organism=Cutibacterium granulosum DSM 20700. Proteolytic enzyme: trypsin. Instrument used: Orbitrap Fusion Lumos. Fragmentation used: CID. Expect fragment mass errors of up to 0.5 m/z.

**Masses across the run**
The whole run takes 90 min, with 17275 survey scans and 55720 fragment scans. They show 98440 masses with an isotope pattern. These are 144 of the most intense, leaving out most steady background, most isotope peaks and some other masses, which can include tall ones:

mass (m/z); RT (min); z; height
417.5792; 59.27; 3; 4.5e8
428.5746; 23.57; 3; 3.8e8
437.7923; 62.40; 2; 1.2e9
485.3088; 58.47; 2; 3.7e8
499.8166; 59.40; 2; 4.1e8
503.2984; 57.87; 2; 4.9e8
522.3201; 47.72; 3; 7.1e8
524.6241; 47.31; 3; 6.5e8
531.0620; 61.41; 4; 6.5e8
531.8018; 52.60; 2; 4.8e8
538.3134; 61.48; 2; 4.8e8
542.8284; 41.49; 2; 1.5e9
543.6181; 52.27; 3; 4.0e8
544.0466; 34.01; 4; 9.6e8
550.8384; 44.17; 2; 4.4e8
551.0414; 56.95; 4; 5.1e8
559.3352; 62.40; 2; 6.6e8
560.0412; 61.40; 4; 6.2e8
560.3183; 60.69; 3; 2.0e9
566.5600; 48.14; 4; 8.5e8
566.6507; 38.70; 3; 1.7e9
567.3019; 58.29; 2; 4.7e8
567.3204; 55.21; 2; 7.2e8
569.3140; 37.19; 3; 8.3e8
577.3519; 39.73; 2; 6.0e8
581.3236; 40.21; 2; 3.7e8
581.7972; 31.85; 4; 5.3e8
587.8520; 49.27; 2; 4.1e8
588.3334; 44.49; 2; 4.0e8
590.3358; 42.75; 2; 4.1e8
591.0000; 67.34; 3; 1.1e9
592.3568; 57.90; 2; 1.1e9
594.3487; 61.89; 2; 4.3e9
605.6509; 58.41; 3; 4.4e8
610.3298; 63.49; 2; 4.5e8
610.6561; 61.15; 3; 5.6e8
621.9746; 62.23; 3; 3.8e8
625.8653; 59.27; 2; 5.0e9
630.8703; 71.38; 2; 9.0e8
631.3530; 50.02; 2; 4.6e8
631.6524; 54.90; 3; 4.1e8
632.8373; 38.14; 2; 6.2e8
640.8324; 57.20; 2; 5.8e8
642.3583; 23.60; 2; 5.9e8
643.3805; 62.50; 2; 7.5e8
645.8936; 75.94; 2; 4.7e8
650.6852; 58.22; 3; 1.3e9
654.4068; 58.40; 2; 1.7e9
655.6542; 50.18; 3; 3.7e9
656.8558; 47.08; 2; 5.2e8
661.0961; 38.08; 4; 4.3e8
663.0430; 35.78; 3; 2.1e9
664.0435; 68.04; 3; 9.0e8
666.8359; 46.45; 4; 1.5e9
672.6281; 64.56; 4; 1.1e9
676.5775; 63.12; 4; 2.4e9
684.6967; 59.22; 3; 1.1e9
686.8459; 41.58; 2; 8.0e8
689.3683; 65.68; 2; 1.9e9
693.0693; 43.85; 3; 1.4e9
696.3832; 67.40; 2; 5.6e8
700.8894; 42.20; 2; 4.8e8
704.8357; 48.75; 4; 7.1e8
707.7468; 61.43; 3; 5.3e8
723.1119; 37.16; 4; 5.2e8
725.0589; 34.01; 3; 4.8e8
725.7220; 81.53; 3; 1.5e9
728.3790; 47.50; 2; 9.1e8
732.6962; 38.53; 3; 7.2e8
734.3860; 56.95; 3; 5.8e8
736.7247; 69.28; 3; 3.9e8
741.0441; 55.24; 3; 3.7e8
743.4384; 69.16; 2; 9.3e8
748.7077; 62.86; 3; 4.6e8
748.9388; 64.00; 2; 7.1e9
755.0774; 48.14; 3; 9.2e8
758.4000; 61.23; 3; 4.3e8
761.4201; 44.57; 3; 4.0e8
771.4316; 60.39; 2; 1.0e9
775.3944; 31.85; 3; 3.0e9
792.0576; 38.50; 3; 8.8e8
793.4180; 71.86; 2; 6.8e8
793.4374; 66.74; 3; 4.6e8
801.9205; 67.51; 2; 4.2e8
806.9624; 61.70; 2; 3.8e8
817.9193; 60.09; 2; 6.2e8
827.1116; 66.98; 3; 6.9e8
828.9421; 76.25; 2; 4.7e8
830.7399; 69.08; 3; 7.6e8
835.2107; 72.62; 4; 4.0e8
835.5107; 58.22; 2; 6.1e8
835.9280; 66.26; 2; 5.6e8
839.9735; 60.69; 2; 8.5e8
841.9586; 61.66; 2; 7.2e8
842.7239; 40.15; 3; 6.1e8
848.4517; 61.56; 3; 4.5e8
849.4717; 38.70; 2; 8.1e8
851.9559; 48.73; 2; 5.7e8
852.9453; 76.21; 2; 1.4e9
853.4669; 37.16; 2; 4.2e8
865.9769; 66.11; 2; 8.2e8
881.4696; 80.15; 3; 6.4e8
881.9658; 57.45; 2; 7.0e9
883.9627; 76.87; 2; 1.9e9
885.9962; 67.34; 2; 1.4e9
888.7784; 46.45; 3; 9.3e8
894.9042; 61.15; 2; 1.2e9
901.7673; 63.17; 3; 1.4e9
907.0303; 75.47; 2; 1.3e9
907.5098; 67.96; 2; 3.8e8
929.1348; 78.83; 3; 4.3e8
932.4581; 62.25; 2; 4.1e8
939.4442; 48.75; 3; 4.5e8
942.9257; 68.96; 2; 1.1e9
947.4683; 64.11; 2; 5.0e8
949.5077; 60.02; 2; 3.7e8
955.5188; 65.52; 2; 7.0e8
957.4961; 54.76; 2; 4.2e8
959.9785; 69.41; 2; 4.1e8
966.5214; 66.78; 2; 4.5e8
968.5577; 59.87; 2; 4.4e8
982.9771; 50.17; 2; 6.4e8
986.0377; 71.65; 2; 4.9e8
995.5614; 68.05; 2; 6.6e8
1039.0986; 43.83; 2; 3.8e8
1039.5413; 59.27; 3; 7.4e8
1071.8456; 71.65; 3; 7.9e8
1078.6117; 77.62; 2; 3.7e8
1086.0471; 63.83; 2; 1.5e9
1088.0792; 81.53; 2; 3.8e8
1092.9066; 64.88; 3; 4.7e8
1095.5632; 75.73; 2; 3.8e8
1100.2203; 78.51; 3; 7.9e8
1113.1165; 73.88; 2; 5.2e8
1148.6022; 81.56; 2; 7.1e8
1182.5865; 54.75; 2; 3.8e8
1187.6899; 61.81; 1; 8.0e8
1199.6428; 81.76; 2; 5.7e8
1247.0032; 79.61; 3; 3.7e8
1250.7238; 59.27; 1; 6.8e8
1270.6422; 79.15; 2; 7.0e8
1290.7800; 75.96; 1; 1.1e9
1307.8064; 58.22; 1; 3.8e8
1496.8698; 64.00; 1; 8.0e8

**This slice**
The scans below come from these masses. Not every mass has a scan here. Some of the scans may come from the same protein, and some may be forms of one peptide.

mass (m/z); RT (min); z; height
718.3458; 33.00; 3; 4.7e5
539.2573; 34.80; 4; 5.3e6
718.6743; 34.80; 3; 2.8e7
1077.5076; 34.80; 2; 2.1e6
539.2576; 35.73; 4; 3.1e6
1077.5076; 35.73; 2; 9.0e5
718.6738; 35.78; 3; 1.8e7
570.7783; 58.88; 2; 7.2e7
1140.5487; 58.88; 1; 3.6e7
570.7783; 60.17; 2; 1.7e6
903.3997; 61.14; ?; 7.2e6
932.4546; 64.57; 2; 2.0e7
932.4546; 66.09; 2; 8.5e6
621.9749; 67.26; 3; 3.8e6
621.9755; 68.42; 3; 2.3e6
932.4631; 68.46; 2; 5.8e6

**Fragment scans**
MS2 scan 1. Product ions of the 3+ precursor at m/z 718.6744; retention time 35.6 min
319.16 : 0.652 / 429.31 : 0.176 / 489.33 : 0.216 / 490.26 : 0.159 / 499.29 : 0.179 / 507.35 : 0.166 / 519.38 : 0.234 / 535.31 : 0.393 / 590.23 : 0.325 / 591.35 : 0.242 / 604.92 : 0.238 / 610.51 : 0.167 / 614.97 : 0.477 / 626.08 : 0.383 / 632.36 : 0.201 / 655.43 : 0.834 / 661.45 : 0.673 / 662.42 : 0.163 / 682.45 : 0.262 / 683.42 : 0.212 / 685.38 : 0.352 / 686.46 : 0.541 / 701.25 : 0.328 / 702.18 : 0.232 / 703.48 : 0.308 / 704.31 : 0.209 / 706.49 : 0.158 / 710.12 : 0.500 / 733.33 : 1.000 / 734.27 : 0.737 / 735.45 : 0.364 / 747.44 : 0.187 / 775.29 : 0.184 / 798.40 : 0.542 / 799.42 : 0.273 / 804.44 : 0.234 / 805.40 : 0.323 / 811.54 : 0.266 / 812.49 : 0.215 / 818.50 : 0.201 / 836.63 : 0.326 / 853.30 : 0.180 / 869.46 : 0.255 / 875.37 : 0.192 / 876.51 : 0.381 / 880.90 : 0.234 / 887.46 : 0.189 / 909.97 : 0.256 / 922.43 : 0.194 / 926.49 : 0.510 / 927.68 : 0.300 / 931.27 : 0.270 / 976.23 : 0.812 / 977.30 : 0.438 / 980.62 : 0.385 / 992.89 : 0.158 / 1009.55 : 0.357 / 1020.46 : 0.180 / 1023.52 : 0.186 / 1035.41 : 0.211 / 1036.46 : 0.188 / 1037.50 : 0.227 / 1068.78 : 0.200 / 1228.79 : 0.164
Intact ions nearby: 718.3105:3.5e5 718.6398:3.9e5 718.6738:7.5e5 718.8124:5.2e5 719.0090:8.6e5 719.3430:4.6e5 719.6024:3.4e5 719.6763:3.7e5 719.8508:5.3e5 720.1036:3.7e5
What each peak is: 319.16 y3, 499.29 y10++, 507.35 a5, 519.38 y5, 535.31 b5, 590.23 y6, 614.97 y12++, 661.45 y7, 662.42 y7 isotope, 682.45 b6, 747.44 b13++, 798.40 y8, 799.42 y8 isotope, 811.54 b7, 818.50 b15++, 869.46 y9, 926.49 b8, 927.68 b8 isotope, 931.27 y17++, 976.23 b18++, 980.62 y18++
Assignment: HGVQLFEDC[+57.0215]AQAHAASIN[+0.9840]GK
Conf.: secure, 98%
Close rivals: none

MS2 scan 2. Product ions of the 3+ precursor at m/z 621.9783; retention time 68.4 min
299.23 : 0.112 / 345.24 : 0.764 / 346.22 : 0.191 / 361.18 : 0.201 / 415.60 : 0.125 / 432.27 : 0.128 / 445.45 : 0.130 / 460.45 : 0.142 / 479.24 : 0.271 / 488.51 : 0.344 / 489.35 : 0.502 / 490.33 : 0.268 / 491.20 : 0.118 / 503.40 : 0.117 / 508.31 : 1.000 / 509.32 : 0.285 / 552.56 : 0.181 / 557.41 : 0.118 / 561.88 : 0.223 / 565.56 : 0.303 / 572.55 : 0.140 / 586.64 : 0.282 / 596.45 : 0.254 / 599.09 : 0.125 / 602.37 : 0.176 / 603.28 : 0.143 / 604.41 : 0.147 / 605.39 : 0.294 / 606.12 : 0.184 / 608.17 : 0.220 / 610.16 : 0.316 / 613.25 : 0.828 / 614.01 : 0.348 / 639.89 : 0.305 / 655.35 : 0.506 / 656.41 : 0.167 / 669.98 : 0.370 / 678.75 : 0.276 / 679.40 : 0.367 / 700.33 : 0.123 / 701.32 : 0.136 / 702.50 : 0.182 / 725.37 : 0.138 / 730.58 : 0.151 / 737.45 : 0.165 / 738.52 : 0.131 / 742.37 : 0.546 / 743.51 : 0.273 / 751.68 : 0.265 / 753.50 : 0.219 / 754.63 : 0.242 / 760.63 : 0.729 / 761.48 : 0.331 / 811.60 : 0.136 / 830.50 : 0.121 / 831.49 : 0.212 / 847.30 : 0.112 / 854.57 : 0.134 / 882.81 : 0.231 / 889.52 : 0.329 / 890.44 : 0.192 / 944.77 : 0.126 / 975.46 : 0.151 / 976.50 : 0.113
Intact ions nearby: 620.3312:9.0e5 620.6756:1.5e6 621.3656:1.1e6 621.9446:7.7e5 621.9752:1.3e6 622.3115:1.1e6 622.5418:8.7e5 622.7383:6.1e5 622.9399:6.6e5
What each peak is: 345.24 y3, 488.51 b10++, 508.31 y4, 561.88 b11++, 596.45 b12-H2O++, 605.39 b12++, 655.35 y5, 656.41 y5 isotope, 669.98 b13-H2O++, 678.75 b13++, 700.33 b7, 725.37 y6-NH3, 742.37 y6, 743.51 y6 isotope, 760.63 b14++, 889.52 y7, 890.44 y7 isotope, 975.46 b10, 976.50 b10 isotope
Assignment: HVGTFGTFGAFSFYPTK
Conf.: probable, 90%
Close rivals: none

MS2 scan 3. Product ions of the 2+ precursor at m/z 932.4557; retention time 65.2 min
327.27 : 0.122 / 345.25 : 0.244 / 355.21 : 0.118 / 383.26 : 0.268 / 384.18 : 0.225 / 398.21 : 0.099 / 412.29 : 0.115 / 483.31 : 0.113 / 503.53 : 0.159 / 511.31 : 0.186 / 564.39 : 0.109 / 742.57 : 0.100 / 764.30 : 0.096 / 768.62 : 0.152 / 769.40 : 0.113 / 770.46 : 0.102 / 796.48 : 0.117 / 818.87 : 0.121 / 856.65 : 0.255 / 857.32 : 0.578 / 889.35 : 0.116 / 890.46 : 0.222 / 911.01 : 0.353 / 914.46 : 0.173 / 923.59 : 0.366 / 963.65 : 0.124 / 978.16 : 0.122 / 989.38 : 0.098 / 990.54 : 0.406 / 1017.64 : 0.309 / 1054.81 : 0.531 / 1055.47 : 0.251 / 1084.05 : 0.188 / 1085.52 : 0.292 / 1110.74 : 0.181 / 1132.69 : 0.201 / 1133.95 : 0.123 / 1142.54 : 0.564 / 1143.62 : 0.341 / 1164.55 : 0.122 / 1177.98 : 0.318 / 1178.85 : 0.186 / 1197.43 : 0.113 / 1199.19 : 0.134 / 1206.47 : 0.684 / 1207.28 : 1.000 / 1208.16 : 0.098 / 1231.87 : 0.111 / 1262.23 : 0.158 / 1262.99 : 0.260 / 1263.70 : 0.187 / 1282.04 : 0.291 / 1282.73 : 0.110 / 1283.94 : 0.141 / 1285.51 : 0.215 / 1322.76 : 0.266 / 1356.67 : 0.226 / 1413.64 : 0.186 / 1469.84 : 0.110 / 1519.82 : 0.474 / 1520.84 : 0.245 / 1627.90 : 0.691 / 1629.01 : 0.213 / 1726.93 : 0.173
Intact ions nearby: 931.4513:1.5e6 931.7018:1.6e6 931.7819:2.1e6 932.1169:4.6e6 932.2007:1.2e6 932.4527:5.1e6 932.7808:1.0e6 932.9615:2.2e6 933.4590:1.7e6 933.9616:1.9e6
What each peak is: 327.27 y3-H2O, 345.25 y3, 742.57 y6, 923.59 precursor-H2O++, 1017.64 y9, 1164.55 y10, 1322.76 y12, 1356.67 b13, 1469.84 y13, 1519.82 b14, 1520.84 b14 isotope, 1627.90 y15, 1629.01 y15 isotope, 1726.93 y16
Assignment: HVGTFGTFGAFSFYPTK
Conf.: secure, 99%
Close rivals: none

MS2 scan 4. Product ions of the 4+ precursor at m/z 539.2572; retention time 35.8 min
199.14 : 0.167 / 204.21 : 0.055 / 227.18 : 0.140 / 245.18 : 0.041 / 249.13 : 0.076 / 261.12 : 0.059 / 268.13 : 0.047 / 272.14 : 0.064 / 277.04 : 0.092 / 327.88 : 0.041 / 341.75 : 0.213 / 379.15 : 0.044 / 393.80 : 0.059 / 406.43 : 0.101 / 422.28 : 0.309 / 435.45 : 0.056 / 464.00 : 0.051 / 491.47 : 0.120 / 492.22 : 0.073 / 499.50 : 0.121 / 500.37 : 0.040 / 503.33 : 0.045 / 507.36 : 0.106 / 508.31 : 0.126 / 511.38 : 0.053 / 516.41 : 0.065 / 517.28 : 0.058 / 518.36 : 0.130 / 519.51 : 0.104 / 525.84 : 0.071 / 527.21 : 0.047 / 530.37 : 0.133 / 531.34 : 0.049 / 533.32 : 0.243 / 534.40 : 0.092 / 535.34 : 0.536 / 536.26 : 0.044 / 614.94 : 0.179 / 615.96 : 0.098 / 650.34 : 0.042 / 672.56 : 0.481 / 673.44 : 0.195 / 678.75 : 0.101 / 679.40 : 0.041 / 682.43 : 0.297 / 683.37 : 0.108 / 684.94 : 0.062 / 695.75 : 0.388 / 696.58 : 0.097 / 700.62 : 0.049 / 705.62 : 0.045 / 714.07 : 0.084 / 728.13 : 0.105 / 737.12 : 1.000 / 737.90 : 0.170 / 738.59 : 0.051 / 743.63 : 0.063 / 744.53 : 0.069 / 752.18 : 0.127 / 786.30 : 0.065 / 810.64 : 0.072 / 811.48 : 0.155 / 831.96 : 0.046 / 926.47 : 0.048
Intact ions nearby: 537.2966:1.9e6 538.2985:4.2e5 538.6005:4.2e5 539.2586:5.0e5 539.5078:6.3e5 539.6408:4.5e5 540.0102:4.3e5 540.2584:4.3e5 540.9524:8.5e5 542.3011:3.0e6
Same neutral mass as scan 1, at another charge and at about the same time. The peaks in common include that scan's b6, b7, b8, y10++ and y12++.
What each peak is: 204.21 y2, 341.75 b6++, 406.43 b7++, 422.28 b4, 499.50 y10++, 507.36 a5, 518.36 b5-NH3, 614.94 y12++, 672.56 y13++, 678.75 b12++, 682.43 b6, 683.37 b6 isotope, 737.12 y14++, 810.64 y15++, 811.48 b7, 926.47 b8
Assignment: HGVQLFEDC[+57.0215]AQAHAASIN[+0.9840]GK
Conf.: uncertain, 60%
Close rivals: HGVQLFEDC[+57.0215]AQ[+0.9840]AHAASINGK [outside chance, 15%]
The peaks do not settle the modification site.

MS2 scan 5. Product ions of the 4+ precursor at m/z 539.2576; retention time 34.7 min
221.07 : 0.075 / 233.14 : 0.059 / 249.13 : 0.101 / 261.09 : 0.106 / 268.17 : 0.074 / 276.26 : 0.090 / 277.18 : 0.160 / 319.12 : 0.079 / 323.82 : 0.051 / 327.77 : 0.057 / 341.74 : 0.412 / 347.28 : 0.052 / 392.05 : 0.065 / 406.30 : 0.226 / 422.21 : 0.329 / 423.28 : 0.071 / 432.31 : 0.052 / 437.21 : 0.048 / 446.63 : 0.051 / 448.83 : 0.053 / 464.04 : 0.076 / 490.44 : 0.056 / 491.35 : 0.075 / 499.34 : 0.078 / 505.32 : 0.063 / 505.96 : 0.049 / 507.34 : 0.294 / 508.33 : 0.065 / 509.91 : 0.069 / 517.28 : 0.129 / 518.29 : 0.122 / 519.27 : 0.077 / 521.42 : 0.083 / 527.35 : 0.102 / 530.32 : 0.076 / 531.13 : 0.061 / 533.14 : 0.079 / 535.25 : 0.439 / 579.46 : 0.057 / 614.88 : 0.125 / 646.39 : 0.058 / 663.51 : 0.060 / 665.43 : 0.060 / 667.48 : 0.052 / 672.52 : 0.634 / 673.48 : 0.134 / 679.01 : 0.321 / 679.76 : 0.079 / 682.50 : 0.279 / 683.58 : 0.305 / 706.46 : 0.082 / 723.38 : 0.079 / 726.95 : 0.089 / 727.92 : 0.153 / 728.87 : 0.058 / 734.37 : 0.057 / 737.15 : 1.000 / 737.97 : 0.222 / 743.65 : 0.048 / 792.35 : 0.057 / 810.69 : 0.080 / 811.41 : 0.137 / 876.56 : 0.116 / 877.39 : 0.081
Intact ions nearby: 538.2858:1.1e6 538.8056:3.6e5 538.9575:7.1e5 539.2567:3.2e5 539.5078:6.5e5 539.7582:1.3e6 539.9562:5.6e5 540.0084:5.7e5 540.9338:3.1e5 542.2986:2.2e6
Same neutral mass as scan 1, in a different charge state. Recurring here: scan 1's b6, b7, y3, y10++ and y12++.
What each peak is: 276.26 b3-H2O, 319.12 y3, 341.74 b6++, 406.30 b7++, 422.21 b4, 423.28 b4 isotope, 432.31 y4, 499.34 y10++, 507.34 a5, 517.28 b5-H2O, 579.46 b10++, 614.88 y12++, 672.52 y13++, 679.01 b12++, 682.50 b6, 727.92 y14-H2O++, 737.15 y14++, 811.41 b7
Assignment: HGVQLFEDC[+57.0215]AQAHAASIN[+0.9840]GK
Conf.: probable, 95%
Close rivals: none

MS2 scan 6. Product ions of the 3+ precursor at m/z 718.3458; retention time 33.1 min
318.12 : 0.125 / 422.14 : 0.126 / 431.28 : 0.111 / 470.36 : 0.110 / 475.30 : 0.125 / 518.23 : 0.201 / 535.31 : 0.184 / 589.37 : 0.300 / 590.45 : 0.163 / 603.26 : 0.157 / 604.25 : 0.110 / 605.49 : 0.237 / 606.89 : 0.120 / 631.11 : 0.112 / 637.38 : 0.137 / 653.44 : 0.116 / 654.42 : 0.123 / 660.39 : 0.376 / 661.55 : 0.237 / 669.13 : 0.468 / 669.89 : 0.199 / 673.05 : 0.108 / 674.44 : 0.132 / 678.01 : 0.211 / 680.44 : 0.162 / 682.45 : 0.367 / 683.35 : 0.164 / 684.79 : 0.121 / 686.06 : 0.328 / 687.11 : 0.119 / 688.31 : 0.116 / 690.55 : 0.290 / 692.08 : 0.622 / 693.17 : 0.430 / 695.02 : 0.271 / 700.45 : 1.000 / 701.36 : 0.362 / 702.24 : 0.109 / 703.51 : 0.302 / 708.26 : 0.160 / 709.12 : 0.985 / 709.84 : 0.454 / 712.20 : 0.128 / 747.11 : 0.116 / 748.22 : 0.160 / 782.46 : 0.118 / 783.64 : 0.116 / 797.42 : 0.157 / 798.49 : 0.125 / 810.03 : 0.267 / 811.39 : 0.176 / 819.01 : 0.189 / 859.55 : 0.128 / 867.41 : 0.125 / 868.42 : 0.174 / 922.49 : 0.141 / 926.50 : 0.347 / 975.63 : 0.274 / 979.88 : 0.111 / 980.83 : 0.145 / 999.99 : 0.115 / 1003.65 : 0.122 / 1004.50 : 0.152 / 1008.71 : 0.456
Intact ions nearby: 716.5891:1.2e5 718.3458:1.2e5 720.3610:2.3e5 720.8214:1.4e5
Compared with scan 5, the neutral mass is about 0.99 Da lighter. Shared peaks include that scan's b4, b6 and b7.
What each peak is: 318.12 y3, 422.14 b4, 431.28 y4, 518.23 y5, 535.31 b5, 589.37 y6, 660.39 y7, 682.45 b6, 683.35 b6 isotope, 797.42 y8, 811.39 b7, 868.42 y9, 926.50 b8, 975.63 b18++, 1008.71 y19++
Assignment: HGVQLFEDC[+57.0215]AQAHAASINGK
Conf.: secure, 99%
Close rivals: none

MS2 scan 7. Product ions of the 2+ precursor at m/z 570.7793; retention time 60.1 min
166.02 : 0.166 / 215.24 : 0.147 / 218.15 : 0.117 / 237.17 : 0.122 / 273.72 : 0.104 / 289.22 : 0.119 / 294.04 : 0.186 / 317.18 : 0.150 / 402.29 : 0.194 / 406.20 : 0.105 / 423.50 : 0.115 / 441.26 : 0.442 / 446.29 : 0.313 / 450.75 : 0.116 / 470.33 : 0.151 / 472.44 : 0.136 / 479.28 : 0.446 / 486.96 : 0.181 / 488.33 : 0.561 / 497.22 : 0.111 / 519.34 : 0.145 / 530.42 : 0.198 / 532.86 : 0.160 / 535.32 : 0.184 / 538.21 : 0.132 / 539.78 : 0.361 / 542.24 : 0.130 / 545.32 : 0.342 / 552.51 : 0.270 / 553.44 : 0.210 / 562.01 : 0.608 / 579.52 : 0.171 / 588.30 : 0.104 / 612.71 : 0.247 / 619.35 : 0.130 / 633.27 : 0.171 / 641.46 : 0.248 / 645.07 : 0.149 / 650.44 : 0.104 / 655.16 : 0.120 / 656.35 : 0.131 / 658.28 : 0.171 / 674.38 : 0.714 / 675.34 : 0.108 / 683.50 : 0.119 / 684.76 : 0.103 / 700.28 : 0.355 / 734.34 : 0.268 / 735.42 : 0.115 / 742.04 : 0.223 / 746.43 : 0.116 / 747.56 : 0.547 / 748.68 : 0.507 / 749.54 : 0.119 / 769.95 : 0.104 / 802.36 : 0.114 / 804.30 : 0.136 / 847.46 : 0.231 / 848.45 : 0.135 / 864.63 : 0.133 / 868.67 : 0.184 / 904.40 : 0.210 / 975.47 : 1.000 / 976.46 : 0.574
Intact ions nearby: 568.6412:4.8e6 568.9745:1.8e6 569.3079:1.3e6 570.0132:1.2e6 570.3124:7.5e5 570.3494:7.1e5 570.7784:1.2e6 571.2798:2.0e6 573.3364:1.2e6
Relative to scan 2, this peptide measures about 723.37 Da lighter. Shared peaks include that scan's b7, b10 and b10++. Moved by the same mass: scan 2's y7 to 166.02 (y1 here).
What each peak is: 166.02 y1, 237.17 y2 or b2, 294.04 y3 or b3, 441.26 y4, 488.33 b10++, 542.24 y5 or b5, 562.01 precursor-H2O++, 700.28 b7, 746.43 y7, 847.46 y8 or b8, 904.40 y9 or b9, 975.47 b10, 976.46 b10 isotope
Assignment: HVGTFGTFGAF
Conf.: secure, 99%
Close rivals: none

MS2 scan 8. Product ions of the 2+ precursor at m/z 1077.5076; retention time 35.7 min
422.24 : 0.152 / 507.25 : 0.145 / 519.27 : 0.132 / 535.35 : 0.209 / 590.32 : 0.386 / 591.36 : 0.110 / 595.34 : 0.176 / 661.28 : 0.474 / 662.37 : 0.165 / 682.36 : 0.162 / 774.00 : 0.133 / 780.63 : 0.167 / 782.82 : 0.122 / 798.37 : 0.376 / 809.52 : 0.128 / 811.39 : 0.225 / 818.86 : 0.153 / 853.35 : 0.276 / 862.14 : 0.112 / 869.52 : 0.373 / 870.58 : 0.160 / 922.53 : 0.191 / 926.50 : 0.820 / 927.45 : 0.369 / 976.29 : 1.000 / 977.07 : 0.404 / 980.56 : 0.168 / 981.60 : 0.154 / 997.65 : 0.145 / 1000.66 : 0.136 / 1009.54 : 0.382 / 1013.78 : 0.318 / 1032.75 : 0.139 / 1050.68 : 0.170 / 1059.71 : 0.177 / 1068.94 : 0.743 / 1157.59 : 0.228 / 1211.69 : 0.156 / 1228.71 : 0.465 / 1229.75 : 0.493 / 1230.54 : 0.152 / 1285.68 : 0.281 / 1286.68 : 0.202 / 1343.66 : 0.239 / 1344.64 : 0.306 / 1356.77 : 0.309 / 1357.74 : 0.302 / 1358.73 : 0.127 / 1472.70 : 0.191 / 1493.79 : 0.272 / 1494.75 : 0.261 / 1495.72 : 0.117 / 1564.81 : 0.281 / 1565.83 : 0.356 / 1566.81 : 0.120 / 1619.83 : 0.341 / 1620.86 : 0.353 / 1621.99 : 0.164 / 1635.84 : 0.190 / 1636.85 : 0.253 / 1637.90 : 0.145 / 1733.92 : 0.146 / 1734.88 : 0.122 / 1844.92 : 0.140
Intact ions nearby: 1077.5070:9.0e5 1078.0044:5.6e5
The same neutral mass as scan 5, in a different charge state. Recurring here: that scan's b4, b6 and b7.
What each peak is: 422.24 b4, 519.27 y5, 535.35 b5, 590.32 y6, 591.36 y6 isotope, 661.28 y7, 662.37 y7 isotope, 682.36 b6, 798.37 y8, 811.39 b7, 862.14 b16++, 869.52 y9, 870.58 y9 isotope, 926.50 b8, 927.45 b8 isotope, 976.29 b18++, 980.56 y10-NH3 or y18++, 997.65 y10, 1050.68 y11-H2O, 1068.94 precursor-H2O++, 1157.59 b10, 1211.69 y12-NH3, 1228.71 y12, 1285.68 b11, 1286.68 b11 isotope, 1343.66 y13, 1356.77 b12, 1357.74 b12 isotope, 1472.70 y14, 1493.79 b13, 1494.75 b13 isotope, 1564.81 b14, 1619.83 y15, 1620.86 y15 isotope, 1635.84 b15
Assignment: HGVQLFEDC[+57.0215]AQAHAASIN[+0.9840]GK
Conf.: probable, 95%
Close rivals: none

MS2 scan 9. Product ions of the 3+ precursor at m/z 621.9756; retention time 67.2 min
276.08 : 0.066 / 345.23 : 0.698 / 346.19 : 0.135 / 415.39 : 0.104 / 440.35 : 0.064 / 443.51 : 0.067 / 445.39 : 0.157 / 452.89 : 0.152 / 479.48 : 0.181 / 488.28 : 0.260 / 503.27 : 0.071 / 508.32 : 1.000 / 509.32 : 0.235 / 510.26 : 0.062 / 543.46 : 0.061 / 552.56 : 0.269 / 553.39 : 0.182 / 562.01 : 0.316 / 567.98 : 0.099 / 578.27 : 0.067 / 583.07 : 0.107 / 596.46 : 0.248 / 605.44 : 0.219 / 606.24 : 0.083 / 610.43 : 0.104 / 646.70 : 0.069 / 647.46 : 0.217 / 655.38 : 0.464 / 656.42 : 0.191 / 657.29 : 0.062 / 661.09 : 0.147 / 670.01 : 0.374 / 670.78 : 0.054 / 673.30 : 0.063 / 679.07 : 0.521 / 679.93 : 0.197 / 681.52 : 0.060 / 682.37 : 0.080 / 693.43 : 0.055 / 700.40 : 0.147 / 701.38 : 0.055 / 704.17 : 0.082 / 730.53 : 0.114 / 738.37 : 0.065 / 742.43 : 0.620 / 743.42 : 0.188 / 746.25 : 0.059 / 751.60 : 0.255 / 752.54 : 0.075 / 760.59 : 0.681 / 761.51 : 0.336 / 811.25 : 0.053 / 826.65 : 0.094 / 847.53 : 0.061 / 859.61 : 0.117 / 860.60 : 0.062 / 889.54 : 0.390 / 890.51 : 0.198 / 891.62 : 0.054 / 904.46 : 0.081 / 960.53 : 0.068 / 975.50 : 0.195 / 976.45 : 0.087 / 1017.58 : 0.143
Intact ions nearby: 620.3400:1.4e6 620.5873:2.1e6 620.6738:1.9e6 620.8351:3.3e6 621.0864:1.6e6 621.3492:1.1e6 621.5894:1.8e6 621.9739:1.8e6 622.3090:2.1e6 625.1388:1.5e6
The same precursor as scan 2. Shared peaks include that scan's b12++, b13++, b14++, y3, y4, y5, y6 and y7.
What each peak is: 345.23 y3, 415.39 b8-H2O++, 445.39 y7++, 452.89 b9++, 479.48 b10-H2O++, 488.28 b10++, 508.32 y4, 562.01 b11++, 583.07 y10++, 596.46 b12-H2O++, 605.44 b12++, 655.38 y5, 656.42 y5 isotope, 670.01 b13-H2O++, 679.07 b13++, 682.37 b7-H2O, 700.40 b7, 701.38 b7 isotope, 742.43 y6, 743.42 y6 isotope, 751.60 b14-H2O++, 760.59 b14++, 847.53 b8, 859.61 b16++, 889.54 y7, 890.51 y7 isotope, 904.46 b9, 960.53 y8, 975.50 b10, 976.45 b10 isotope, 1017.58 y9
Assignment: HVGTFGTFGAFSFYPTK
Conf.: secure, 99%
Close rivals: none

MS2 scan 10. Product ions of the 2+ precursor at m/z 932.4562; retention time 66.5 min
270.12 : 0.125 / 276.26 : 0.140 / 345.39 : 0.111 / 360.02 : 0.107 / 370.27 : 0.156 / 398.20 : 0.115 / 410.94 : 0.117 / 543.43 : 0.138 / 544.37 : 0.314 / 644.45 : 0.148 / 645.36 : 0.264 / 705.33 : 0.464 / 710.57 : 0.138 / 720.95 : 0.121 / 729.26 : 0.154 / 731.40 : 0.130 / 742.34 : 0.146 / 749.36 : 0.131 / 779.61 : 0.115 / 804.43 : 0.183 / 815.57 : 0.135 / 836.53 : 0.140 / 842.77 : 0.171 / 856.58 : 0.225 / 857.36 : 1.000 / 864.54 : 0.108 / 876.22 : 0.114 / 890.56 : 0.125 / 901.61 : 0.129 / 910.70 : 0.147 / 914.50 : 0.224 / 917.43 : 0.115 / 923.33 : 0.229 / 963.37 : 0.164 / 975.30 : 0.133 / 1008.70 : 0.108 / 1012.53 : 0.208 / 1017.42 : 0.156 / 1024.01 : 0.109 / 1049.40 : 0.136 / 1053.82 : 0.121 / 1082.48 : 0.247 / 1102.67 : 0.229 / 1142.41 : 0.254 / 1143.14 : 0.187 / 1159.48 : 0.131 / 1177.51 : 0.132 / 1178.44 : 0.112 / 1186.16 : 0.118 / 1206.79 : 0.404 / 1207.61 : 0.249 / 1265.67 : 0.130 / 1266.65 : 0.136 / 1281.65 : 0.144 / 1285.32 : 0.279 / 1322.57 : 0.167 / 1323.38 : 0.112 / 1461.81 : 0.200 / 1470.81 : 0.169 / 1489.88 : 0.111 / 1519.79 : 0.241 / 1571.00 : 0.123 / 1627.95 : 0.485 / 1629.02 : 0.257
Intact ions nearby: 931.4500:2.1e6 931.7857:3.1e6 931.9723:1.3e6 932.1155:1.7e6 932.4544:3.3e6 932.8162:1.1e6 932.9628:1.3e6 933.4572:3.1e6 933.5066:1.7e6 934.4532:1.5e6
The same precursor as scan 3. The peaks in common include that scan's b14, y3, y6, y9, y12 and y15.
What each peak is: 276.26 b3-H2O, 345.39 y3, 742.34 y6, 923.33 precursor-H2O++, 1017.42 y9, 1265.67 y11, 1322.57 y12, 1323.38 y12 isotope, 1519.79 b14, 1571.00 y14, 1627.95 y15, 1629.02 y15 isotope
Assignment: HVGTFGTFGAFSFYPTK
Conf.: probable, 90%
Close rivals: none

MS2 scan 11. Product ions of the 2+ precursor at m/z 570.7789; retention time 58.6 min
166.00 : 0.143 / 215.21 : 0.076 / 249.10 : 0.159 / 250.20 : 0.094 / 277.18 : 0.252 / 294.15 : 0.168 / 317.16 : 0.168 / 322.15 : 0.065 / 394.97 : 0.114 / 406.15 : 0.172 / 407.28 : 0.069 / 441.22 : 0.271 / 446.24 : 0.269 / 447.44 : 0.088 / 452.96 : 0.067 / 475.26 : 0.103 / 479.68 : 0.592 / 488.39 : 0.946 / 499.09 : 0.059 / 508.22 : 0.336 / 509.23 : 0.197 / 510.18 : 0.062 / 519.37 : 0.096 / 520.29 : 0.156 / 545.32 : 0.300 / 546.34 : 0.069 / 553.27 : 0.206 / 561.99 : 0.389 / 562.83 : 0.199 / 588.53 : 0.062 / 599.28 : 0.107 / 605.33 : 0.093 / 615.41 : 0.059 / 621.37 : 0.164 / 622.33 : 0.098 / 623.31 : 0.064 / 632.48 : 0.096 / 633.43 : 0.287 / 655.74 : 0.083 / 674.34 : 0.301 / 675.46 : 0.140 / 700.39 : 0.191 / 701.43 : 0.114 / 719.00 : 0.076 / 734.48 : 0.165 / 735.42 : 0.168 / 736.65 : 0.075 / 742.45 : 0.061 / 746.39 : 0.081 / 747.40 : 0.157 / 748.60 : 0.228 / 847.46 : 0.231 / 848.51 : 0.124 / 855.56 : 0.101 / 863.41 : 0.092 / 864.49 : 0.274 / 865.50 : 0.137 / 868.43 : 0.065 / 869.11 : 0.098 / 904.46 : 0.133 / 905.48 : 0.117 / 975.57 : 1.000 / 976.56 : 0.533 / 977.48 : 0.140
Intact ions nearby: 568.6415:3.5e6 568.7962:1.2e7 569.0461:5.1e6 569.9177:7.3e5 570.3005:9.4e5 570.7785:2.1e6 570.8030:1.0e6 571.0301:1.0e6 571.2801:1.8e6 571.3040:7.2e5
The same precursor as scan 7, but 2 min earlier. Recurring here: that scan's b7, b10, b10++, y1, y4 and y7.
What each peak is: 166.00 y1, 277.18 y3-NH3 or b3-NH3, 294.15 y3 or b3, 441.22 y4, 488.39 b10++, 561.99 precursor-H2O++, 599.28 y6, 700.39 b7, 701.43 b7 isotope, 746.39 y7, 847.46 y8 or b8, 904.46 y9 or b9, 975.57 b10, 976.56 b10 isotope
Assignment: HVGTFGTFGAF
Conf.: secure, 98%
Close rivals: none

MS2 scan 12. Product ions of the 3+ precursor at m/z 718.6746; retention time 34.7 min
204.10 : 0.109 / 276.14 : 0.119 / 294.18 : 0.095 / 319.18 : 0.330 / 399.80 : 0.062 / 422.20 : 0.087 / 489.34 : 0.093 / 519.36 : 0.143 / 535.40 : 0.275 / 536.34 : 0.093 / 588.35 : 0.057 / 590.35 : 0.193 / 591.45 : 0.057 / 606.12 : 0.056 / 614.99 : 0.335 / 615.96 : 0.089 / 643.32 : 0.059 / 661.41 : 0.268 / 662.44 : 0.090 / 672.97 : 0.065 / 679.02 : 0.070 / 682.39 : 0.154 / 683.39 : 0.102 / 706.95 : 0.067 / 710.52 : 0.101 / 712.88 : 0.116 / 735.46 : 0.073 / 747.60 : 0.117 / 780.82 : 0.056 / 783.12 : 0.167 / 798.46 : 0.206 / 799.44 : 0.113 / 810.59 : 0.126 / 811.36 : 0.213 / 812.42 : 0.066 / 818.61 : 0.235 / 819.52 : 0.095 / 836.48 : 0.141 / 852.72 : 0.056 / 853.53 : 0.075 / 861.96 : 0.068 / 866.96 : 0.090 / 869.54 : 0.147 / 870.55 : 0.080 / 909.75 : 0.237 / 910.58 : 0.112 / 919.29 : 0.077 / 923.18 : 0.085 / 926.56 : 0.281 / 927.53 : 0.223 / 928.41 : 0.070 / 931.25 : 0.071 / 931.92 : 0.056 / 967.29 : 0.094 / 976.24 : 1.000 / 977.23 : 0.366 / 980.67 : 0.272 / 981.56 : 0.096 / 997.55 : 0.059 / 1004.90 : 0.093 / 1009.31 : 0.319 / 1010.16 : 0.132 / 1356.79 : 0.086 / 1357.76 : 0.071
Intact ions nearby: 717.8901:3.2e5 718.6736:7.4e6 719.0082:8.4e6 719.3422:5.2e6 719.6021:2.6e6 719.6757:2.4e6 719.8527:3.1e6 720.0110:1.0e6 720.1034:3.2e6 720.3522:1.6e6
The same precursor as scan 1. Shared peaks include that scan's y5, y6, y7, y8, y9, y12++, y17++ and y18++.
What each peak is: 204.10 y2, 276.14 b3-H2O, 294.18 b3, 319.18 y3, 399.80 y8++, 422.20 b4, 519.36 y5, 590.35 y6, 591.45 y6 isotope, 614.99 y12++, 661.41 y7, 662.44 y7 isotope, 679.02 b12++, 682.39 b6, 712.88 precursor-H2O+++, 747.60 b13++, 783.12 b14++, 798.46 y8, 799.44 y8 isotope, 810.59 y15++, 811.36 b7, 812.42 b7 isotope, 818.61 b15++, 861.96 b16++, 866.96 y16++, 869.54 y9, 870.55 y9 isotope, 926.56 b8, 931.25 y17++, 976.24 b18++, 980.67 y18++, 997.55 y10, 1004.90 b19++, 1009.31 y19++, 1356.79 b12, 1357.76 b12 isotope
Assignment: HGVQLFEDC[+57.0215]AQAHAASIN[+0.9840]GK
Conf.: secure, 98%
Close rivals: none

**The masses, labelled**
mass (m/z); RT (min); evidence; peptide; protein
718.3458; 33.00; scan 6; HGVQLFEDC[+57.0215]AQAHAASINGK; Aminotransferase DegT (A0A9X5LTF0)
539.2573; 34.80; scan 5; HGVQLFEDC[+57.0215]AQAHAASIN[+0.9840]GK; Aminotransferase DegT (A0A9X5LTF0)
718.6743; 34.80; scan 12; HGVQLFEDC[+57.0215]AQAHAASIN[+0.9840]GK; Aminotransferase DegT (A0A9X5LTF0)
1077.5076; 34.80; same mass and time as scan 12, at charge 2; HGVQLFEDC[+57.0215]AQAHAASIN[+0.9840]GK; Aminotransferase DegT (A0A9X5LTF0)
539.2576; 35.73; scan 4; HGVQLFEDC[+57.0215]AQAHAASIN[+0.9840]GK (uncertain); Aminotransferase DegT (A0A9X5LTF0), if the peptide is right
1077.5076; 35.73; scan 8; HGVQLFEDC[+57.0215]AQAHAASIN[+0.9840]GK; Aminotransferase DegT (A0A9X5LTF0)
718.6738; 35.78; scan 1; HGVQLFEDC[+57.0215]AQAHAASIN[+0.9840]GK; Aminotransferase DegT (A0A9X5LTF0)
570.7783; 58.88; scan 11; HVGTFGTFGAF; Aminotransferase DegT (A0A9X5LTF0)
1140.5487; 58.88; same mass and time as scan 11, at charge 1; HVGTFGTFGAF; Aminotransferase DegT (A0A9X5LTF0)
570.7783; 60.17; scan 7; HVGTFGTFGAF; Aminotransferase DegT (A0A9X5LTF0)
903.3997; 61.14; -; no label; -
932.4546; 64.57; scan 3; HVGTFGTFGAFSFYPTK; Aminotransferase DegT (A0A9X5LTF0)
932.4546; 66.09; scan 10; HVGTFGTFGAFSFYPTK; Aminotransferase DegT (A0A9X5LTF0)
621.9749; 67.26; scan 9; HVGTFGTFGAFSFYPTK; Aminotransferase DegT (A0A9X5LTF0)
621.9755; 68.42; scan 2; HVGTFGTFGAFSFYPTK; Aminotransferase DegT (A0A9X5LTF0)
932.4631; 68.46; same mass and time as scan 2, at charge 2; HVGTFGTFGAFSFYPTK; Aminotransferase DegT (A0A9X5LTF0)

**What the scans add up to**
- Scans 1, 2, 3, 5, 6, 7, 8, 9, 10, 11 and 12: 3 peptides of Aminotransferase DegT (L860_08845, A0A9X5LTF0). These scans cover residues 149-185 of its 370 residues. Scan 4 may belong here too.